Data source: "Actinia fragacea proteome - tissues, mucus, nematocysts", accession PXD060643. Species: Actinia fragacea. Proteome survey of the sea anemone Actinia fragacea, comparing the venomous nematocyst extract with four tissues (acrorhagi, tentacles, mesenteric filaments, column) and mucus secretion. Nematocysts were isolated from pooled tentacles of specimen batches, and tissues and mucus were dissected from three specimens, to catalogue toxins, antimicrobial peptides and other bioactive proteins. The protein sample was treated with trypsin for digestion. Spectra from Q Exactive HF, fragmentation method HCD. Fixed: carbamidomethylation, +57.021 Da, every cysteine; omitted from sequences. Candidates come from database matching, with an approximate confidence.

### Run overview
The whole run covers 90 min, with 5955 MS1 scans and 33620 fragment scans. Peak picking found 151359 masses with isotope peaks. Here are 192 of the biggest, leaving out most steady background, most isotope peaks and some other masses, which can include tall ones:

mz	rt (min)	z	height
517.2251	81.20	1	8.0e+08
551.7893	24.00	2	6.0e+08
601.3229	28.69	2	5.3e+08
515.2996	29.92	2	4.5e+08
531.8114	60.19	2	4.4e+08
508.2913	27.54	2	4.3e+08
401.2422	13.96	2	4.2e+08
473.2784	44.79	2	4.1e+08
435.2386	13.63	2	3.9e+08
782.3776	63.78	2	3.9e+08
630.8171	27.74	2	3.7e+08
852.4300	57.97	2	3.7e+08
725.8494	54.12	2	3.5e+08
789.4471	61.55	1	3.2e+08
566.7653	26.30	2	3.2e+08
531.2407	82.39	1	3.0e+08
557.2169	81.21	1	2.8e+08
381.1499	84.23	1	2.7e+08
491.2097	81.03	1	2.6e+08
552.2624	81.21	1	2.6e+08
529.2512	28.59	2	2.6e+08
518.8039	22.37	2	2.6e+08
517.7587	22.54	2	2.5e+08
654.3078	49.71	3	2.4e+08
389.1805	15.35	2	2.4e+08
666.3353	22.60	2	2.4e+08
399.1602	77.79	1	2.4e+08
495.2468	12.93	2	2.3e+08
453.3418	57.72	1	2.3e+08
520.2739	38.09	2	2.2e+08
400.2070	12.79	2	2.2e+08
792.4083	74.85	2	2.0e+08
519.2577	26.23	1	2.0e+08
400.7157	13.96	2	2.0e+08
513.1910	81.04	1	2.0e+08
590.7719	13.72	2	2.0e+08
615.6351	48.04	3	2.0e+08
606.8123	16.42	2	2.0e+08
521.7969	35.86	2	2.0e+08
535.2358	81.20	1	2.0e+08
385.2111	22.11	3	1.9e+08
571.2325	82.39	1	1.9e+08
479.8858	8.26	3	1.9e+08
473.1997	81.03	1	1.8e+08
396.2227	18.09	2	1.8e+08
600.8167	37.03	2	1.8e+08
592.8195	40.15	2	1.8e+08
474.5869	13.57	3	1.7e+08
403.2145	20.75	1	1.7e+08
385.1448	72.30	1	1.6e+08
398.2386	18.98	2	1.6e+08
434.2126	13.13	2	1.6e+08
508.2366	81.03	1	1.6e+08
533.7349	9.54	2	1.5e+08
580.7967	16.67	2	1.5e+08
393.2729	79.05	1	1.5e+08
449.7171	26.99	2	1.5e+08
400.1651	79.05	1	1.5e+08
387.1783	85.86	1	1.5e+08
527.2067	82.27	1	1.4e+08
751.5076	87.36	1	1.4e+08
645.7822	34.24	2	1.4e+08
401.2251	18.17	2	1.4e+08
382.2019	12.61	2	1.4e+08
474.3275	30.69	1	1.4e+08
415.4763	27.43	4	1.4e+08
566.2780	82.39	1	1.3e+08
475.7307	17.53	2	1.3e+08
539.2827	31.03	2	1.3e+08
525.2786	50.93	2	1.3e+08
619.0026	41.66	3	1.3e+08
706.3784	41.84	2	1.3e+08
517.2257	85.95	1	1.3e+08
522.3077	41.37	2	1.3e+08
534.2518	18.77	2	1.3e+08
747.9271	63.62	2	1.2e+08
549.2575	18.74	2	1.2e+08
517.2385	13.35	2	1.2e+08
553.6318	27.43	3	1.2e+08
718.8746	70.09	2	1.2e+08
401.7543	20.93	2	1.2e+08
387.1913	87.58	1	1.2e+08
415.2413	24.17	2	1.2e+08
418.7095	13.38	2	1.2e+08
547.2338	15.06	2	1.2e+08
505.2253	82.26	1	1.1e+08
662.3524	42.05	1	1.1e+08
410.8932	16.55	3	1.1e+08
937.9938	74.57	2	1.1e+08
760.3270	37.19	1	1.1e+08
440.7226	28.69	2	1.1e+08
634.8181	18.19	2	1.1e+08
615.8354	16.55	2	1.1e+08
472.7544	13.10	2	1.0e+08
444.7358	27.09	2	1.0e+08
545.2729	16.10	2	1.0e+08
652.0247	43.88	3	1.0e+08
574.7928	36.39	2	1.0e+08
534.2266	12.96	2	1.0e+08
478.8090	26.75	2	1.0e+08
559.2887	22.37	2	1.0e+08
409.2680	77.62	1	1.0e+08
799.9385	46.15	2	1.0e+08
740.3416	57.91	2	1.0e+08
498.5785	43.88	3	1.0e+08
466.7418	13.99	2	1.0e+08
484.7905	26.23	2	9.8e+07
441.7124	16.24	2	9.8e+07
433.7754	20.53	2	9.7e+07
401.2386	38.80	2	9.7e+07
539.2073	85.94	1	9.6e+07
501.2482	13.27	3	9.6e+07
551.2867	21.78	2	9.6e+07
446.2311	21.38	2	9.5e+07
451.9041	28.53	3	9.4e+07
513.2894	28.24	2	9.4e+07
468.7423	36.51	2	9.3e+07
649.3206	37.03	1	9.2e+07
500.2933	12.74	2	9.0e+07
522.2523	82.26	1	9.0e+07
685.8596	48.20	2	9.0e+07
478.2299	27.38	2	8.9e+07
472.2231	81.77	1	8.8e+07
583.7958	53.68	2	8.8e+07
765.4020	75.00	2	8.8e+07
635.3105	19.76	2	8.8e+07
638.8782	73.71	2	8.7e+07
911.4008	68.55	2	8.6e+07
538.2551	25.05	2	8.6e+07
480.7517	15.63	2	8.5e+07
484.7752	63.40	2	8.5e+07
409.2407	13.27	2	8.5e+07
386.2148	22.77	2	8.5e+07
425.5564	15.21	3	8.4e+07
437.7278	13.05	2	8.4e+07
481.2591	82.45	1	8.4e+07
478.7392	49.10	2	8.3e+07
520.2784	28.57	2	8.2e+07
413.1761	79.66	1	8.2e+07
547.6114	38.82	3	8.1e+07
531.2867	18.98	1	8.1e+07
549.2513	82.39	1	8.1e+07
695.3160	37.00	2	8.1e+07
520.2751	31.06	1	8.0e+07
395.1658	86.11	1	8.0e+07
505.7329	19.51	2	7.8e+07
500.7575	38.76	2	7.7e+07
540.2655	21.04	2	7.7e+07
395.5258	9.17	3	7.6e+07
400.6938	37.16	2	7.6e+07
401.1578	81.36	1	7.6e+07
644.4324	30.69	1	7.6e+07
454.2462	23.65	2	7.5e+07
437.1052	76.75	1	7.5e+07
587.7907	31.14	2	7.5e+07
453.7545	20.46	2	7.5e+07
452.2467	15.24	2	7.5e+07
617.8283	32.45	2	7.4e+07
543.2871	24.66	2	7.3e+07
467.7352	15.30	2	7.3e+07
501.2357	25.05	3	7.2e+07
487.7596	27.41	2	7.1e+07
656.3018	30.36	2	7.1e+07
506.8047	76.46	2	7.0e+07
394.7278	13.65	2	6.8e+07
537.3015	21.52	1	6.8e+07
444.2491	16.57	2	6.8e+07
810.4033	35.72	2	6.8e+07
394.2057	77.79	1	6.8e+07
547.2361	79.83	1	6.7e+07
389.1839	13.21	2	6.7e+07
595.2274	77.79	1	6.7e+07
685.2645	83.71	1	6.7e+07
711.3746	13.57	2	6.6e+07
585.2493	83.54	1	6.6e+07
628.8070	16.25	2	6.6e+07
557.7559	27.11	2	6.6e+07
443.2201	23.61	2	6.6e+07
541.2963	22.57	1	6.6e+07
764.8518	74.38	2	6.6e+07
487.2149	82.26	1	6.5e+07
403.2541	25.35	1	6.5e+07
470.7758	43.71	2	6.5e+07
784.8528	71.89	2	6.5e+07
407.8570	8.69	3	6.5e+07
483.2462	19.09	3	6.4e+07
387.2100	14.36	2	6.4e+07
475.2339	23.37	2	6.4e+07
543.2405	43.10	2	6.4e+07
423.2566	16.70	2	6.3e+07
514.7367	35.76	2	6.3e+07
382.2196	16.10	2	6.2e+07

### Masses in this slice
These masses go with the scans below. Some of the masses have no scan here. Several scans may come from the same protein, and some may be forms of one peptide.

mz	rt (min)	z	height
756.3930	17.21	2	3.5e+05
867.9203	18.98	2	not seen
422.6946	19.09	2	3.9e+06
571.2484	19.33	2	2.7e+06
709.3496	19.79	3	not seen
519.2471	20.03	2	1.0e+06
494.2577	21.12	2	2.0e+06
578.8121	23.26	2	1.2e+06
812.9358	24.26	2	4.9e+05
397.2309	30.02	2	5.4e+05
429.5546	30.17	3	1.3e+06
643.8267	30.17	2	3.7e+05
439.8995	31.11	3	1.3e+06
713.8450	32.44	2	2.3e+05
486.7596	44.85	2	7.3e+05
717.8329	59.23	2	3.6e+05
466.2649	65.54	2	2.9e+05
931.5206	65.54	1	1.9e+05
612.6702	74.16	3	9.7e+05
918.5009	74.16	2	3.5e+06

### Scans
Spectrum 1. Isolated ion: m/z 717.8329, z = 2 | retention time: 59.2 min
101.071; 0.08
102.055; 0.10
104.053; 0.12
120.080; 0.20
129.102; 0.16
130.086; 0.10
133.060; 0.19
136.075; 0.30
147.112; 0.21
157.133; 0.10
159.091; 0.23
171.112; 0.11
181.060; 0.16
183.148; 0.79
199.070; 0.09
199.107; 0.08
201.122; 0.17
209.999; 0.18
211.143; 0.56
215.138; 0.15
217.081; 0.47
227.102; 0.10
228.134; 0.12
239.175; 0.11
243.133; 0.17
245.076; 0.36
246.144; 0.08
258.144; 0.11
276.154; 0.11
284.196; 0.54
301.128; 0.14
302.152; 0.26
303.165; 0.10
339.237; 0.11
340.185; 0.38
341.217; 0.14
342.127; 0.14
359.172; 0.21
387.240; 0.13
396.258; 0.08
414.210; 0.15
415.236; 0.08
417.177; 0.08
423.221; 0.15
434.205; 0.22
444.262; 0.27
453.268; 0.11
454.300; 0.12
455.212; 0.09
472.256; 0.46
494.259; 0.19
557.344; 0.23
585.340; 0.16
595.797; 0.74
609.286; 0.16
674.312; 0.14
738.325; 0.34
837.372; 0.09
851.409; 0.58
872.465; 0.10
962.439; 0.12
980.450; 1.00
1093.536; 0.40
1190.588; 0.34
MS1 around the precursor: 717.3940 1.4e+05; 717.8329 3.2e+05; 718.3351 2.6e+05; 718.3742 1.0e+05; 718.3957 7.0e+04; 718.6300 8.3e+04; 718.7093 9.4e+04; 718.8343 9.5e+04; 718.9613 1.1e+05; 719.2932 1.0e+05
Potential peptides:
* DEPLEIEDAFEK	0.99
Fragment assignments: {"y8": 980.450, "PL-CO internal": 183.148, "y10++": 595.797, "y7": 851.409, "PL internal": 211.143, "a2": 217.081, "y9": 1093.536, "EPL internal": 340.185, "b2": 245.076, "y6": 738.325, "y10": 1190.588, "y1": 147.112, "imm F": 120.080, "y4": 494.259, "LE internal": 243.133, "y5": 609.286, "y1-H2O": 129.102, "LE-CO internal": 215.138, "y3": 423.221, "b3": 342.127, "y8-H2O": 962.439, "y2": 276.154, "PLEI internal": 453.268, "y2-H2O": 258.144, "EP internal": 227.102, "y1-NH3": 130.086, "imm E": 102.055, "b4": 455.212, "EP-CO internal": 199.107}

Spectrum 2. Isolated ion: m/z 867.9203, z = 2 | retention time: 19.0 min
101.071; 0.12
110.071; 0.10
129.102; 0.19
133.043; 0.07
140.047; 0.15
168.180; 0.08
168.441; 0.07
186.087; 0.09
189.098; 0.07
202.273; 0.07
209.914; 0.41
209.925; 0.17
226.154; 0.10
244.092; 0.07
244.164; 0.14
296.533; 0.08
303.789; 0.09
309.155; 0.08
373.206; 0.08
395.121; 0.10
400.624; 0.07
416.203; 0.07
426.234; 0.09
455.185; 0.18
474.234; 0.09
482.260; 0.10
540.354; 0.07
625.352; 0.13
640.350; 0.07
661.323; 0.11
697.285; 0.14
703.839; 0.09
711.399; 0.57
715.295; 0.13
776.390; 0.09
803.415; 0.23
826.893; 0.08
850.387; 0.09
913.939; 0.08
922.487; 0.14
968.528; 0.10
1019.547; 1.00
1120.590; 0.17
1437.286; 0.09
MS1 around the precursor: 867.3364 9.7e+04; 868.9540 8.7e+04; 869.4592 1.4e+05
Potential peptides:
* GGGQGEQTPPNPPATTPK via the M+1 peak	0.90
Fragment assignments: {"y10": 1019.547, "y7": 711.399, "y1-H2O": 129.102, "y11": 1120.590, "b8-H2O": 697.285, "y9": 922.487, "y2": 244.164, "b8": 715.295, "imm Q": 101.071, "y2-H2O": 226.154, "PPN internal": 309.155}

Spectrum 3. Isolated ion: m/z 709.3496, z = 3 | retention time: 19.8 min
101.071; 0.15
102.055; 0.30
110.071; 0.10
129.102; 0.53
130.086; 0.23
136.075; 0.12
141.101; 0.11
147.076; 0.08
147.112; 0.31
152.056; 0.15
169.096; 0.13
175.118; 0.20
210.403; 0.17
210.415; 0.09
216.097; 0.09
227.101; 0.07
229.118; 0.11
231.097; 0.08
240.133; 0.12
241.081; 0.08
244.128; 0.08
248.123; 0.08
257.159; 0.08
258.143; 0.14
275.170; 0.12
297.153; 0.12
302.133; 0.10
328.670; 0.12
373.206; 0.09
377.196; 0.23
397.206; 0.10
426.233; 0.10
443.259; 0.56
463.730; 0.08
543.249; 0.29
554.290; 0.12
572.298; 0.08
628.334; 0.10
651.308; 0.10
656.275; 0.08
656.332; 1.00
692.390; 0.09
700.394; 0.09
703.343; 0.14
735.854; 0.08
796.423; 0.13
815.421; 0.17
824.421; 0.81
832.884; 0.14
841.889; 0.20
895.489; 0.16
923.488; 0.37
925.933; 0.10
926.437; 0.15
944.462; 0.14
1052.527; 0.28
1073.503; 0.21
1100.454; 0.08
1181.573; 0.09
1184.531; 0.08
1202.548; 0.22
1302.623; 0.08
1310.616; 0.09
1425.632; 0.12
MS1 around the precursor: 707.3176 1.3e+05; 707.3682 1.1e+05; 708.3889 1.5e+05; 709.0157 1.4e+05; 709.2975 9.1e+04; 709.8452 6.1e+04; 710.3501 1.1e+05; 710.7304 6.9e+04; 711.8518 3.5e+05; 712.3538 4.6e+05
Potential peptides: no peptide assigned

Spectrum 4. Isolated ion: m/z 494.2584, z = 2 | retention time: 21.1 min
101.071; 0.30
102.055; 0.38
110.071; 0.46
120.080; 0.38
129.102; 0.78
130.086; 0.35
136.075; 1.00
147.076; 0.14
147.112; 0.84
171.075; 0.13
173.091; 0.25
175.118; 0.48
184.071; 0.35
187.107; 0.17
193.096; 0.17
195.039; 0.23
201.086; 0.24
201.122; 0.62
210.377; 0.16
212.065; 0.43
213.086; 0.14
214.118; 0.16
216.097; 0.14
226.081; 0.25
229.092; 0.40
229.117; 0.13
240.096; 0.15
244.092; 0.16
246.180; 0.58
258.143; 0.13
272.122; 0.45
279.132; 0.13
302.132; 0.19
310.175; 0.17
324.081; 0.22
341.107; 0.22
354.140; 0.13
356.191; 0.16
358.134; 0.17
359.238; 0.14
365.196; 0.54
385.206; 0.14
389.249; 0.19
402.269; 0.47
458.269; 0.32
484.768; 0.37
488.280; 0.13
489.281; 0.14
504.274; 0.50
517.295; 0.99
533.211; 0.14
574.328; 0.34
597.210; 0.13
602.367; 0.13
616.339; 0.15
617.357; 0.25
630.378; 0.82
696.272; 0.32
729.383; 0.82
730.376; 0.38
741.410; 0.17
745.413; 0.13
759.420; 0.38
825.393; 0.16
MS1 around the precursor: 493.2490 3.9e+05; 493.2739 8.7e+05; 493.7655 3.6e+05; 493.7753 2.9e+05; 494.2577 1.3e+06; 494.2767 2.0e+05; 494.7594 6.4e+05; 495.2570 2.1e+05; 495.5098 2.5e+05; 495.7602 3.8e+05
Potential peptides:
* NNEIDGVVK	0.99
Fragment assignments: {"y5": 517.295, "y1": 147.112, "y6": 630.378, "y1-H2O": 129.102, "y2": 246.180, "y4": 402.269, "DGV internal": 272.122, "b2-NH3": 212.065, "b2": 229.092, "imm E": 102.055, "y7": 759.420, "y1-NH3": 130.086, "b3-NH3": 341.107, "b3": 358.134, "y7-H2O": 741.410, "IDGV internal": 385.206}

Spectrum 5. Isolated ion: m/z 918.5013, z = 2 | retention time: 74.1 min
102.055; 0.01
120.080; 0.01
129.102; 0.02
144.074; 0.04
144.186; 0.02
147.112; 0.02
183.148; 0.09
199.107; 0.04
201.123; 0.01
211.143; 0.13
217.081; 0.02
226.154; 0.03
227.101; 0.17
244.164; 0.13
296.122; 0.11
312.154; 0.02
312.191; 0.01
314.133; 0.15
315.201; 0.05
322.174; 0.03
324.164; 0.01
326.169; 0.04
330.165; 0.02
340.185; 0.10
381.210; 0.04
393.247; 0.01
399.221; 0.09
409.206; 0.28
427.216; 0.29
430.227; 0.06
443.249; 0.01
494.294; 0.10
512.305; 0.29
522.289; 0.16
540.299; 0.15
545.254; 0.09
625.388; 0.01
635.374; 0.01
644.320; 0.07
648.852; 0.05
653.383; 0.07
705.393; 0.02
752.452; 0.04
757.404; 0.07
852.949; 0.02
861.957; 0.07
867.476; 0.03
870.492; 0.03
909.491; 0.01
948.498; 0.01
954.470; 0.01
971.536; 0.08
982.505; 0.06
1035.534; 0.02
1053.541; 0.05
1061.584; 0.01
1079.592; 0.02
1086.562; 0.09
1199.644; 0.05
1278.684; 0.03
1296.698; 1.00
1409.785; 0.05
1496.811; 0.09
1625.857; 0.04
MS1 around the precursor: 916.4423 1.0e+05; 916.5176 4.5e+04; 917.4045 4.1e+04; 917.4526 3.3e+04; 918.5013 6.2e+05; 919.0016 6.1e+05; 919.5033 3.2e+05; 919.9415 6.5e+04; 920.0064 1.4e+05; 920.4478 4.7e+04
Potential peptides:
* LPESLPLDTLLVDDAPK	0.99
Fragment assignments: {"y12": 1296.698, "b4": 427.216, "a5": 512.305, "b4-H2O": 409.206, "PE internal": 227.101, "b5-H2O": 522.289, "b5": 540.299, "PES internal": 314.133, "y2": 244.164, "b2": 211.143, "PES-H2O internal": 296.122, "b3": 340.185, "y14": 1496.811, "a4": 399.221, "y10": 1086.562, "a2": 183.148, "y5": 545.254, "y9": 971.536, "PLDTLL internal": 653.383, "y7": 757.404, "y6": 644.320, "y16++": 861.957, "y4": 430.227, "y11": 1199.644, "y13": 1409.785, "y3": 315.201, "y12++": 648.852, "y15": 1625.857, "PLD internal": 326.169, "PE-CO internal": 199.107, "y12-H2O": 1278.684, "y8": 870.492, "y2-H2O": 226.154, "b3-H2O": 322.174, "y1-H2O": 129.102, "ES internal": 217.081, "y13++": 705.393, "ESL internal": 330.165, "y1": 147.112, "ESL-H2O internal": 312.154, "b10": 1079.592, "y16-H2O++": 852.949, "imm E": 102.055, "b9-H2O": 948.498, "b10-H2O": 1061.584, "SL internal": 201.123, "a3": 312.191, "LDTL internal": 443.249, "p-H2O++": 909.491}

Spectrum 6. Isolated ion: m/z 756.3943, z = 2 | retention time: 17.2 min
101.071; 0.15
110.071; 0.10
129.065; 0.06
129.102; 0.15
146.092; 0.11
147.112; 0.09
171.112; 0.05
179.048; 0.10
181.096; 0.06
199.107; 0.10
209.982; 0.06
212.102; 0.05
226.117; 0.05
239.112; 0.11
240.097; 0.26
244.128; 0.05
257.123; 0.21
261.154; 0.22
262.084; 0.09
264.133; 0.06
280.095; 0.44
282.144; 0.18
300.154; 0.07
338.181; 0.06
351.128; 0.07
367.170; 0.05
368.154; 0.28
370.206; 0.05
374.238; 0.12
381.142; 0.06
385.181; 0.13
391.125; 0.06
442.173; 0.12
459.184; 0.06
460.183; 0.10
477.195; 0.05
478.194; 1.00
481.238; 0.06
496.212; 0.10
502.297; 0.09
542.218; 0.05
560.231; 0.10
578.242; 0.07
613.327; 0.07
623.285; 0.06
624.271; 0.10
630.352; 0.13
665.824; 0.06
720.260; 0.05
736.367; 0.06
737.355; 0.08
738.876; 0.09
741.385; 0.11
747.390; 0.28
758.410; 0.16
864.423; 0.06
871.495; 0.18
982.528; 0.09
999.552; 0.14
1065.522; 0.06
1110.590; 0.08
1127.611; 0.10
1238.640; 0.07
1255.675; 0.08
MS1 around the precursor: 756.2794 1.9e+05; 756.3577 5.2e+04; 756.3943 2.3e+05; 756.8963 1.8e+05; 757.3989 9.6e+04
Potential peptides:
* QQQQQLQQQINK	0.99
Fragment assignments: {"p-H2O++": 747.390, "b3-NH3": 368.154, "b2-NH3": 240.097, "y2": 261.154, "b2": 257.123, "y7": 871.495, "y6": 758.410, "y1-H2O": 129.102, "a1": 101.071, "y8": 999.552, "b3": 385.181, "y5": 630.352, "y3": 374.238, "b2-H2O": 239.112, "y6-NH3": 741.385, "b5-NH3": 624.271, "b4-NH3": 496.212, "y9": 1127.611, "y1": 147.112, "y4": 502.297, "y8-NH3": 982.528, "b6-NH3": 737.355, "y10": 1255.675, "y9-NH3": 1110.590, "y10-NH3": 1238.640, "y5-NH3": 613.327, "b6-H2O": 736.367, "b7-H2O": 864.423, "b5-H2O": 623.285, "y2-NH3": 244.128, "b3-H2O": 367.170, "QQL internal": 370.206}

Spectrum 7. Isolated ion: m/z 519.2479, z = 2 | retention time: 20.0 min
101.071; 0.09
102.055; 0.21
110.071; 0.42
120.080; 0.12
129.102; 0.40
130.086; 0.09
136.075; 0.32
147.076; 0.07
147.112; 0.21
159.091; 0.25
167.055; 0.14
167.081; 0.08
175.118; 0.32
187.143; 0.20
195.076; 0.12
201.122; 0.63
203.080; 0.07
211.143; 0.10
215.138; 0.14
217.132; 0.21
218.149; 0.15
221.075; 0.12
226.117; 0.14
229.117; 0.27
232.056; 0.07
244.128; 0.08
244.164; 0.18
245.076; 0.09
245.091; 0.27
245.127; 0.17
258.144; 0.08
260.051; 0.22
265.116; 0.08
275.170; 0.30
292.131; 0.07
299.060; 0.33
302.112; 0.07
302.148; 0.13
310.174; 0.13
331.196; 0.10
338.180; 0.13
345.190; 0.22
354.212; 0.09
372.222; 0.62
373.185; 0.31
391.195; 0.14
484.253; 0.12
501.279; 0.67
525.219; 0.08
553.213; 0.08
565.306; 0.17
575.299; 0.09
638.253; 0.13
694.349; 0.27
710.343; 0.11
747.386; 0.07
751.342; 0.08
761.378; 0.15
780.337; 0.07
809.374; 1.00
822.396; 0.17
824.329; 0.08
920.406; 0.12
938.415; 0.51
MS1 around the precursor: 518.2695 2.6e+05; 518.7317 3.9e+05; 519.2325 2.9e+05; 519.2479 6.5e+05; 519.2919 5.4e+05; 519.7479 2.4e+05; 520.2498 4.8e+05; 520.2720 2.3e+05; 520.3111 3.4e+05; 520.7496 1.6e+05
Potential peptides:
* VEDENLYR	0.99
Fragment assignments: {"y6": 809.374, "a2": 201.122, "y7": 938.415, "imm Y": 136.075, "y1": 175.118, "b2": 229.117, "y5": 694.349, "imm E": 102.055, "y4": 565.306, "NLY internal": 391.195, "y2": 338.180, "y7-H2O": 920.406}

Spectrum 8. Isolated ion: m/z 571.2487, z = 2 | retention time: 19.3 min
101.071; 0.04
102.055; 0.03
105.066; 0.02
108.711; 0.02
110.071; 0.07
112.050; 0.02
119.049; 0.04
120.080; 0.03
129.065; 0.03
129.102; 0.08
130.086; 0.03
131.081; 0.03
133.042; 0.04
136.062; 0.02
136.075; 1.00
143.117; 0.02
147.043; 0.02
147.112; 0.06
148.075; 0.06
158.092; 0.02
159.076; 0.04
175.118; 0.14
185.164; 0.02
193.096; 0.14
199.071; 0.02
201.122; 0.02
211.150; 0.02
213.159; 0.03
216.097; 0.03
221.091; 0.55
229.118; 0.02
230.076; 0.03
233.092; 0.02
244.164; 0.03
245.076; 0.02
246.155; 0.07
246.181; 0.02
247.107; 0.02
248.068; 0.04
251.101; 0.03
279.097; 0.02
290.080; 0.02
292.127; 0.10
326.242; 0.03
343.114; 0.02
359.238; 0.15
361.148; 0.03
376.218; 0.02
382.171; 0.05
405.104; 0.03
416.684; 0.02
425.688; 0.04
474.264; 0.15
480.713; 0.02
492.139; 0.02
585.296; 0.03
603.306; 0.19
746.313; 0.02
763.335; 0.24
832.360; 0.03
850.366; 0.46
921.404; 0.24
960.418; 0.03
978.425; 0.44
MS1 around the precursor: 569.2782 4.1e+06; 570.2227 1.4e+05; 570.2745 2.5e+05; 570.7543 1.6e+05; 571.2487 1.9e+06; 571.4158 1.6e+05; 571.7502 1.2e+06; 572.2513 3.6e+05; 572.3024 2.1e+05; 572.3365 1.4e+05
Potential peptides:
* YGASCEDIAR	0.99
Fragment assignments: {"imm Y": 136.075, "b2": 221.091, "y7": 850.366, "y9": 978.425, "y6": 763.335, "y8": 921.404, "y5": 603.306, "y3": 359.238, "y4": 474.264, "y1": 175.118, "a2": 193.096, "b3": 292.127, "y2": 246.155, "y6++": 382.171, "SC internal": 248.068, "GA-CO internal": 101.071, "imm C(cam)": 133.042, "y7++": 425.688, "AS internal": 159.076, "y9-H2O": 960.418, "GAS internal": 216.097, "GA internal": 129.065, "imm E": 102.055, "b4-H2O": 361.148, "CED internal": 405.104, "y5-H2O": 585.296, "y7-H2O": 832.360, "AS-CO internal": 131.081, "DI-CO internal": 201.122, "SCED internal": 492.139, "CE internal": 290.080, "DI internal": 229.118, "y9-H2O++": 480.713, "y1-NH3": 158.092, "ED internal": 245.076, "y7-H2O++": 416.684, "y6-NH3": 746.313}

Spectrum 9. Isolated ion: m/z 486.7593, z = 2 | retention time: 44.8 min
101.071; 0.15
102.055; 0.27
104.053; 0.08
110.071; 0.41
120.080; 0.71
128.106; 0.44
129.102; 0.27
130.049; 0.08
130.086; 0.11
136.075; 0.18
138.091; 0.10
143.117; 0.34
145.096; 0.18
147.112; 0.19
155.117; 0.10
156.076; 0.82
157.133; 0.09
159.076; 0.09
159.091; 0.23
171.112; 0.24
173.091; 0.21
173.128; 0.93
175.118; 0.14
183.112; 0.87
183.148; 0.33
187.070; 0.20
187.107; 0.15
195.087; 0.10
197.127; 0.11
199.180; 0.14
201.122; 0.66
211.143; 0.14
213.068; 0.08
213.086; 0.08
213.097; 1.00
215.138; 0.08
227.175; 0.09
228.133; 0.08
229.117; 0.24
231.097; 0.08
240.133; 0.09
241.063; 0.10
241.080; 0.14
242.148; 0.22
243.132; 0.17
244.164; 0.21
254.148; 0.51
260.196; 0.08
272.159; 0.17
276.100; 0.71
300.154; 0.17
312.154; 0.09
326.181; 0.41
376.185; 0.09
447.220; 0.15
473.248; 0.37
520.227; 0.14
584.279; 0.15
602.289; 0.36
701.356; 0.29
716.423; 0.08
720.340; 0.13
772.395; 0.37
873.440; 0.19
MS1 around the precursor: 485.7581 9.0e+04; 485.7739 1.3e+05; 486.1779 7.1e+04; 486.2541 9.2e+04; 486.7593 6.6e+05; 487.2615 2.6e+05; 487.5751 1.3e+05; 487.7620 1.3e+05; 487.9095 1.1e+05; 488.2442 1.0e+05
Potential peptides:
* VTAVEFLGH	0.99
Fragment assignments: {"y2": 213.097, "a2": 173.128, "b2-H2O": 183.112, "y1": 156.076, "imm F": 120.080, "b2": 201.122, "b3-H2O": 254.148, "imm H": 110.071, "y3": 326.181, "y7": 772.395, "y4": 473.248, "y5": 602.289, "AV-CO internal": 143.117, "y6": 701.356, "imm E": 102.055, "AV internal": 171.112, "VE internal": 229.117, "a3": 244.164, "TA internal": 173.091, "y8": 873.440, "TA-CO internal": 145.096, "AVE internal": 300.154, "b3": 272.159, "AVEF internal": 447.220, "y5-H2O": 584.279, "y2-H2O": 195.087, "VEF internal": 376.185}

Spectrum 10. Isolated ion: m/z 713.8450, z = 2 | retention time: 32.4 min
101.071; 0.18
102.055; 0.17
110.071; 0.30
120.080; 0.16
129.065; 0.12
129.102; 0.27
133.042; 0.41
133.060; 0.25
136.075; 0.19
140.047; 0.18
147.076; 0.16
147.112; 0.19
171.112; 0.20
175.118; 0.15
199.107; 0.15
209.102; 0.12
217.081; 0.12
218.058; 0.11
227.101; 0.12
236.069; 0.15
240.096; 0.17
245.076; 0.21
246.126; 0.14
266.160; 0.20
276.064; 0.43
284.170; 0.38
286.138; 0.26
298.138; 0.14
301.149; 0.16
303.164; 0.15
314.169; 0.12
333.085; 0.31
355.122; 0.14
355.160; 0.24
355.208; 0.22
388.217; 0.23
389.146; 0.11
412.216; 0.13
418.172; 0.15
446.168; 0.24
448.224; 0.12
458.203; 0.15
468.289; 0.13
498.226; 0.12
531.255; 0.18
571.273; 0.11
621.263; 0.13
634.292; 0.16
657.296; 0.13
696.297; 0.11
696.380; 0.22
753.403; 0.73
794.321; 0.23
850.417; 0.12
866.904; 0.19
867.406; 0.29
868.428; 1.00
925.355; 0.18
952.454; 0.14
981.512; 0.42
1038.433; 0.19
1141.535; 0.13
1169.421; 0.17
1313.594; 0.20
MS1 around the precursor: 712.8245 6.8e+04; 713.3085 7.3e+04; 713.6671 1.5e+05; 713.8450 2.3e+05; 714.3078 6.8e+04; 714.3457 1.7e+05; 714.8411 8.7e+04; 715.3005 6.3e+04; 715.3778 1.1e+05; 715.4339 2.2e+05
Potential peptides:
* IGDCIDGPMLAHK	0.99
Fragment assignments: {"y8": 868.428, "y7": 753.403, "y9": 981.512, "imm C(cam)": 133.042, "y2": 284.170, "GDC internal": 333.085, "imm H": 110.071, "y1-H2O": 129.102, "b3": 286.138, "b4": 446.168, "y6": 696.380, "y3": 355.208, "b2": 171.112, "y12": 1313.594, "y2-H2O": 266.160, "y1": 147.112, "a4": 418.172, "y10": 1141.535, "y4": 468.289, "y12++": 657.296, "y8-H2O": 850.417, "y10++": 571.273, "DCI internal": 389.146}

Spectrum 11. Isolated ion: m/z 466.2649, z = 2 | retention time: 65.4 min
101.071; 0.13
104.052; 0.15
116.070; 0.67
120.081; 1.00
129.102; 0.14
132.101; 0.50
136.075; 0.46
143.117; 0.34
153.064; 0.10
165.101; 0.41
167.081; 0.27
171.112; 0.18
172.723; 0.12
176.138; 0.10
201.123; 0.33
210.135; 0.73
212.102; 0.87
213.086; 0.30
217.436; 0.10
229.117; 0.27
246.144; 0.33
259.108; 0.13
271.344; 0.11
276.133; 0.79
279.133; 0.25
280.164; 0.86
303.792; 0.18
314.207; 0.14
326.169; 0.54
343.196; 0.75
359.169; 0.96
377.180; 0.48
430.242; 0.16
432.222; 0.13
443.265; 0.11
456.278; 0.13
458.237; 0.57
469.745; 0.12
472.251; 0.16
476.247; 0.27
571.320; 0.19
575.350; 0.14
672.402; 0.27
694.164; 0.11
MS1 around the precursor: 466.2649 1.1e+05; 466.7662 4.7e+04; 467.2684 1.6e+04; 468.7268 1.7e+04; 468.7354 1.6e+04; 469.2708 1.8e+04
Potential peptides:
* FQTVIPNI	0.99
Fragment assignments: {"imm F": 120.081, "b3-H2O": 359.169, "PN internal": 212.102, "b2": 276.133, "y3": 343.196, "b4-H2O": 458.237, "y3-NH3": 326.169, "y1": 132.101, "b3": 377.180, "y2": 246.144, "TV internal": 201.123, "y2-NH3": 229.117, "b4": 476.247, "b5-H2O": 571.320, "TVI internal": 314.207, "y4": 456.278, "imm Q": 101.071, "b2-NH3": 259.108}

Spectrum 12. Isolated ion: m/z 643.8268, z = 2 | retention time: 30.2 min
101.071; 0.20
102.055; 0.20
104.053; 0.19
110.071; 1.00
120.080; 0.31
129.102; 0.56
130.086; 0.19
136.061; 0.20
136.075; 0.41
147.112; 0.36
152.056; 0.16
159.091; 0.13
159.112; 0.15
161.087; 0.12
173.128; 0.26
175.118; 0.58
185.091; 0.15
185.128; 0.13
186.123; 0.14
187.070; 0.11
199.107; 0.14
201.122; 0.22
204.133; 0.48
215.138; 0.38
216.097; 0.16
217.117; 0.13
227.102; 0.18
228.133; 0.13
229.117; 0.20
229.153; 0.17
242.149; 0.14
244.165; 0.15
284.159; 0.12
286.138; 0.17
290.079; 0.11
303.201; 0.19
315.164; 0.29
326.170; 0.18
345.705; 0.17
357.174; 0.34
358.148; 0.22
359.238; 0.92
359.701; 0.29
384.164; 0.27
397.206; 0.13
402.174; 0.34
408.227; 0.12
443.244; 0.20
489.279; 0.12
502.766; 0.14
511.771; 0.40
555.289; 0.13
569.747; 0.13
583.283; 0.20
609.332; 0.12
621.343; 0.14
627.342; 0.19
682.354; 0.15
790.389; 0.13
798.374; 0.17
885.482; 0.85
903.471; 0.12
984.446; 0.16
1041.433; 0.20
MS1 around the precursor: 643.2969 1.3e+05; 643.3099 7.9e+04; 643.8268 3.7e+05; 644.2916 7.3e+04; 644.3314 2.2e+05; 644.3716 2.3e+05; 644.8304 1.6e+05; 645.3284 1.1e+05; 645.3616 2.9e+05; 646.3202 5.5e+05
Potential peptides:
* YTHPEVAWVGK	0.99
Fragment assignments: {"imm H": 110.071, "y8": 885.482, "y1-H2O": 129.102, "y2": 204.133, "imm Y": 136.075, "y9++": 511.771, "y1": 147.112, "b3": 402.174, "b3-H2O": 384.164, "imm E": 102.055, "y8++": 443.244, "PEVAW internal": 583.283, "y3": 303.201, "y1-NH3": 130.086, "PEV internal": 326.170, "b7": 798.374, "b8": 984.446, "PEVAWV internal": 682.354, "y9-H2O++": 502.766, "y2-H2O": 186.123, "imm W": 159.091, "PEVA internal": 397.206, "y4": 489.279}

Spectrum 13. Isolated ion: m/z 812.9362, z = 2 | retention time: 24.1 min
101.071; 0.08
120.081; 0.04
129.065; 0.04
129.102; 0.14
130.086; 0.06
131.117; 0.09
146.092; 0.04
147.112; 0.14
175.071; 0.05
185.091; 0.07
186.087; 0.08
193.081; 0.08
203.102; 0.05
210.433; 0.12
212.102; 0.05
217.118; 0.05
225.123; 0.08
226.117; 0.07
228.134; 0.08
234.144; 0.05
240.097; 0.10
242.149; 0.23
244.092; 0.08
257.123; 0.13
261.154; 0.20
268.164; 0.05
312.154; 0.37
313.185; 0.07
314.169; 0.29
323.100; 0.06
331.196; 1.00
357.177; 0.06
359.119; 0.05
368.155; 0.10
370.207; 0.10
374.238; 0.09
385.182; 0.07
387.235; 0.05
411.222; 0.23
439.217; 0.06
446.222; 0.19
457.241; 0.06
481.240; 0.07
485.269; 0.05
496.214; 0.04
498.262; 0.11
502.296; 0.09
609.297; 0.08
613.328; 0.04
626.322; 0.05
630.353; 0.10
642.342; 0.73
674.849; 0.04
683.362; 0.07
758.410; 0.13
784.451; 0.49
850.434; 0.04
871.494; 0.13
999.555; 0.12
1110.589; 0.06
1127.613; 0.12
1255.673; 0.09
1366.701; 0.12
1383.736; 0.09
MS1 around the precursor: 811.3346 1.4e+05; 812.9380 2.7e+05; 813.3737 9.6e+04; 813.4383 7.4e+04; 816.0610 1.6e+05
Relative to scan 6, the neutral mass is about 113.08 Da heavier. Shared peaks include that scan's y3, y4, y5, y6, y7, y8, y9 and y10. Shifted by that mass: scan 6's b2 to 370.207 (b3 here), b3 to 498.262 (b4 here).
Potential peptides:
* LQQQQQLQQQINK	0.99
Fragment assignments: {"b2": 242.149, "y2": 261.154, "y1-H2O": 129.102, "y1": 147.112, "y6": 758.410, "y7": 871.494, "y9": 1127.613, "y11-NH3": 1366.701, "y8": 999.555, "b4": 498.262, "b3": 370.207, "y5": 630.353, "y11": 1383.736, "y3": 374.238, "y10": 1255.673, "y4": 502.296, "imm Q": 101.071, "b5-NH3": 609.297, "b2-NH3": 225.123, "QQQ internal": 385.182, "b4-NH3": 481.240, "y9-NH3": 1110.589, "y1-NH3": 130.086, "b5": 626.322, "y4-NH3": 485.269, "y5-NH3": 613.328, "b7-NH3": 850.434}

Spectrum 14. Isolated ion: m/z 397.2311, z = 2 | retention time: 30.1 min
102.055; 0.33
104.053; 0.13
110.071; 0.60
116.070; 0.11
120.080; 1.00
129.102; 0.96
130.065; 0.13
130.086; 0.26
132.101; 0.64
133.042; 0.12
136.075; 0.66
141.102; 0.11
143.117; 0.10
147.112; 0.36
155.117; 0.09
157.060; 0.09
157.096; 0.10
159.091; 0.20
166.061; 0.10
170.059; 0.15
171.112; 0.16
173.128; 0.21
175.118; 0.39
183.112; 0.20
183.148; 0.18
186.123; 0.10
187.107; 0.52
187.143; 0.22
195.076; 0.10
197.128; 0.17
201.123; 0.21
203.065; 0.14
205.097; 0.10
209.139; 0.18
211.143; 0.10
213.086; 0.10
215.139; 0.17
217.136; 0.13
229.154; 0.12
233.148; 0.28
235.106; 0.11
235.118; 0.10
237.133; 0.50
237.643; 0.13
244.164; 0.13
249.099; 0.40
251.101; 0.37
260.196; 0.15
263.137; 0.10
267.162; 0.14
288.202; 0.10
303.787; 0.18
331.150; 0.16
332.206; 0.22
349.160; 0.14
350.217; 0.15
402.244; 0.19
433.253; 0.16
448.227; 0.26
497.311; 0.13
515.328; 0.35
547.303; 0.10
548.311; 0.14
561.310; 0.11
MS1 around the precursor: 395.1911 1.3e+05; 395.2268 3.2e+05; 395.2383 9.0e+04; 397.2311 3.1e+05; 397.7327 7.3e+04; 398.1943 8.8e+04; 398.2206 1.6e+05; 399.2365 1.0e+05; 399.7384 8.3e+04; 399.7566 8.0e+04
Potential peptides: no peptide assigned

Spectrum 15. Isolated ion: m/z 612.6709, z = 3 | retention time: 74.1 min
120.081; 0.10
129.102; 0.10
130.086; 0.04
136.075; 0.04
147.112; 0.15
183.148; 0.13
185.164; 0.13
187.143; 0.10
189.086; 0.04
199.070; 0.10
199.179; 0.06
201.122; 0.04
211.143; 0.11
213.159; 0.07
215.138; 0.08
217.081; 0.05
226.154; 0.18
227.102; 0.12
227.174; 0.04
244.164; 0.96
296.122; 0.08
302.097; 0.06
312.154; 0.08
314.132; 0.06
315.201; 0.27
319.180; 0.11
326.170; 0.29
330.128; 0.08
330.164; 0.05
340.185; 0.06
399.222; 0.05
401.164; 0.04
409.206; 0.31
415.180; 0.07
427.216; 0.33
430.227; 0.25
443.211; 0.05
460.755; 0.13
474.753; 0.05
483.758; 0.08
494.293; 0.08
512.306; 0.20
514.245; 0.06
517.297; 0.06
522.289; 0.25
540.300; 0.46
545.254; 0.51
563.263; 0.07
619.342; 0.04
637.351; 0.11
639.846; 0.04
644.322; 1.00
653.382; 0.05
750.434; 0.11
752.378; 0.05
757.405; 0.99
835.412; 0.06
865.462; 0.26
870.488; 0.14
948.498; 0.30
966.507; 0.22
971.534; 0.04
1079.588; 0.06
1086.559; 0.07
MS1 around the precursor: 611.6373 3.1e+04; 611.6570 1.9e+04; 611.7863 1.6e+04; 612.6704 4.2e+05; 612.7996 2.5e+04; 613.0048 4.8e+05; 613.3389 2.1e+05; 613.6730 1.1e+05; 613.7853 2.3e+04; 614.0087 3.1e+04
The same neutral mass as scan 5, at another charge and at about the same time. Recurring here: scan 5's y3, y4, y5, y6, y7, y8, y9 and y10.
Potential peptides:
* LPESLPLDTLLVDDAPK	0.95
* PLESLPLDTLLVDDAPK	0.05
Fragment assignments (best match): {"y6": 644.322, "y7": 757.405, "y2": 244.164, "y5": 545.254, "b5": 540.300, "b4": 427.216, "b4-H2O": 409.206, "b9-H2O": 948.498, "PLD internal": 326.170, "y3": 315.201, "b8": 865.462, "b5-H2O": 522.289, "y4": 430.227, "b9": 966.507, "a5": 512.306, "y2-H2O": 226.154, "y1": 147.112, "y8": 870.488, "LV-CO internal": 185.164, "a2": 183.148, "PE internal": 227.102, "b7": 750.434, "b6": 637.351, "b2": 211.143, "ES-H2O internal": 199.070, "TL-CO internal": 187.143, "y1-H2O": 129.102, "TL internal": 215.138, "ESL-H2O internal": 312.154, "VDD internal": 330.128, "PES-H2O internal": 296.122, "y10": 1086.559, "LV internal": 213.159, "PES internal": 314.132, "LL-CO internal": 199.179, "b3": 340.185, "b10": 1079.588, "DDA internal": 302.097, "ESL internal": 330.164, "LVDD internal": 443.211, "a4": 399.222, "PLDTLL internal": 653.382, "ES internal": 217.081, "y9": 971.534, "b6-H2O": 619.342, "LL internal": 227.174, "ES-CO internal": 189.086, "SL internal": 201.122, "VDDA internal": 401.164, "y1-NH3": 130.086, "y12-H2O++": 639.846}

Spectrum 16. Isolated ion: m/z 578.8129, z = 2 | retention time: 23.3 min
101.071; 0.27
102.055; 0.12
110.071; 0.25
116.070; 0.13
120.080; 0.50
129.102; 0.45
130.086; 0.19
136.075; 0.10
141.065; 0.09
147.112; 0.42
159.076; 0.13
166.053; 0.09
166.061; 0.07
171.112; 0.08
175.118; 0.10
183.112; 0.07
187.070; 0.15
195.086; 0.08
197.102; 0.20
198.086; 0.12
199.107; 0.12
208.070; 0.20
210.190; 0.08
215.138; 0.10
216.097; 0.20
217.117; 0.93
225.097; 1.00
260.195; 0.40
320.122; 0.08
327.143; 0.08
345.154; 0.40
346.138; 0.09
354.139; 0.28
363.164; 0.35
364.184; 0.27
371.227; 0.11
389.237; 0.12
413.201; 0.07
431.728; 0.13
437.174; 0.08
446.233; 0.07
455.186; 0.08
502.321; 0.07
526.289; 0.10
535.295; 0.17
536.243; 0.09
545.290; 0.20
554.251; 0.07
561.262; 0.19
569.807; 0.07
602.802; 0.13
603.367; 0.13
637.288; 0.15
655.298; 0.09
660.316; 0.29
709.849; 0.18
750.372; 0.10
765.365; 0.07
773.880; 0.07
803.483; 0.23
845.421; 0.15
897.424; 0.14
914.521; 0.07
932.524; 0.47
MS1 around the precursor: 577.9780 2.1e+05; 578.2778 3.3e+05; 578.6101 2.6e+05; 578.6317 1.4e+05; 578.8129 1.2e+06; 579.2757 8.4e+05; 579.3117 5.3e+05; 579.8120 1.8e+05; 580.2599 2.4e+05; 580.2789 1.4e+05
Potential peptides:
* SHETVTIELK	0.99
Fragment assignments: {"b2": 225.097, "y8": 932.524, "y1-H2O": 129.102, "y1": 147.112, "y2": 260.195, "b3": 354.139, "imm H": 110.071, "y7": 803.483, "a2": 197.102, "y1-NH3": 130.086, "y9++": 535.295, "b6-H2O": 637.288, "b8": 897.424, "y5": 603.367, "imm E": 102.055, "y3": 389.237, "y3-H2O": 371.227, "b7-H2O": 750.372, "y9-H2O++": 526.289, "TI internal": 215.138, "b6": 655.298, "b5-H2O": 536.243, "b4": 455.186, "b4-H2O": 437.174, "b5": 554.251, "p-H2O++": 569.807, "y8-H2O": 914.521, "y4": 502.321}

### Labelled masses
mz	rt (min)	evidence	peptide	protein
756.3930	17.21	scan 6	QQQQQLQQQINK	Splicing factor 3B subunit 2-like isoform X1 (A0A6P8HTC4)
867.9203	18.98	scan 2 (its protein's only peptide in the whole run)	GGGQGEQTPPNPPATTPK via the M+1 peak	ubiquitinyl hydrolase 1 (A0A6P8H1G3) (rests on one peptide)
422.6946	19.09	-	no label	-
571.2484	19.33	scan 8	YGASCEDIAR	Dihydrolipoyl dehydrogenase (A0A6P8H1U8)
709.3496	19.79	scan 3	no label	-
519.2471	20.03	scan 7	VEDENLYR	Fimbrin (A0A6P8J2J9)
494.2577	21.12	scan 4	NNEIDGVVK	Dihydrolipoyl dehydrogenase (A0A6P8H1U8)
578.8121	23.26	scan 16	SHETVTIELK	Small nuclear ribonucleoprotein Sm D1 (A0A6P8ICK4)
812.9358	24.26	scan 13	LQQQQQLQQQINK	Splicing factor 3B subunit 2-like isoform X1 (A0A6P8HTC4)
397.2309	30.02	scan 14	no label	-
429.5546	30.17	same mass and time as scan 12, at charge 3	YTHPEVAWVGK	Dihydrolipoyl dehydrogenase (A0A6P8H1U8)
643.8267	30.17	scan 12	YTHPEVAWVGK	Dihydrolipoyl dehydrogenase (A0A6P8H1U8)
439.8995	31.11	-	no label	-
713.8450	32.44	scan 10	IGDCIDGPMLAHK	Dihydrolipoyl dehydrogenase (A0A6P8H1U8)
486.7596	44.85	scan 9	VTAVEFLGH	Dihydrolipoyl dehydrogenase (A0A6P8H1U8)
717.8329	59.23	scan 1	DEPLEIEDAFEK	Chloride intracellular channel exc-4-like (A0A6P8IYY3)
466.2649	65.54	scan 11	FQTVIPNI	Dihydrolipoyl dehydrogenase (A0A6P8H1U8)
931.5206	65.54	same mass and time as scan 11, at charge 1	FQTVIPNI	Dihydrolipoyl dehydrogenase (A0A6P8H1U8)
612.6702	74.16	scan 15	LPESLPLDTLLVDDAPK	Small nuclear ribonucleoprotein Sm D1 (A0A6P8ICK4)
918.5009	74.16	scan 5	LPESLPLDTLLVDDAPK	Small nuclear ribonucleoprotein Sm D1 (A0A6P8ICK4)

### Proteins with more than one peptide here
- Scans 4, 8, 9, 10, 11 and 12: 6 peptides of Dihydrolipoyl dehydrogenase (LOC116287806, A0A6P8H1U8, Actinia tenebrosa). These scans cover residues 241-249, 345-352, 355-367, 396-406, 434-442 and 475-484 of its 511 residues.
- Scans 5, 15 and 16: 2 peptides of Small nuclear ribonucleoprotein Sm D1 (LOC116300581, A0A6P8ICK4, Actinia tenebrosa). These scans cover residues 11-20 and 70-86 of its 124 residues.
- Scans 6 and 13: 2 peptides of Splicing factor 3B subunit 2-like isoform X1 (LOC116292718, A0A6P8HTC4, Actinia tenebrosa). These scans cover residues 162-174 of its 899 residues.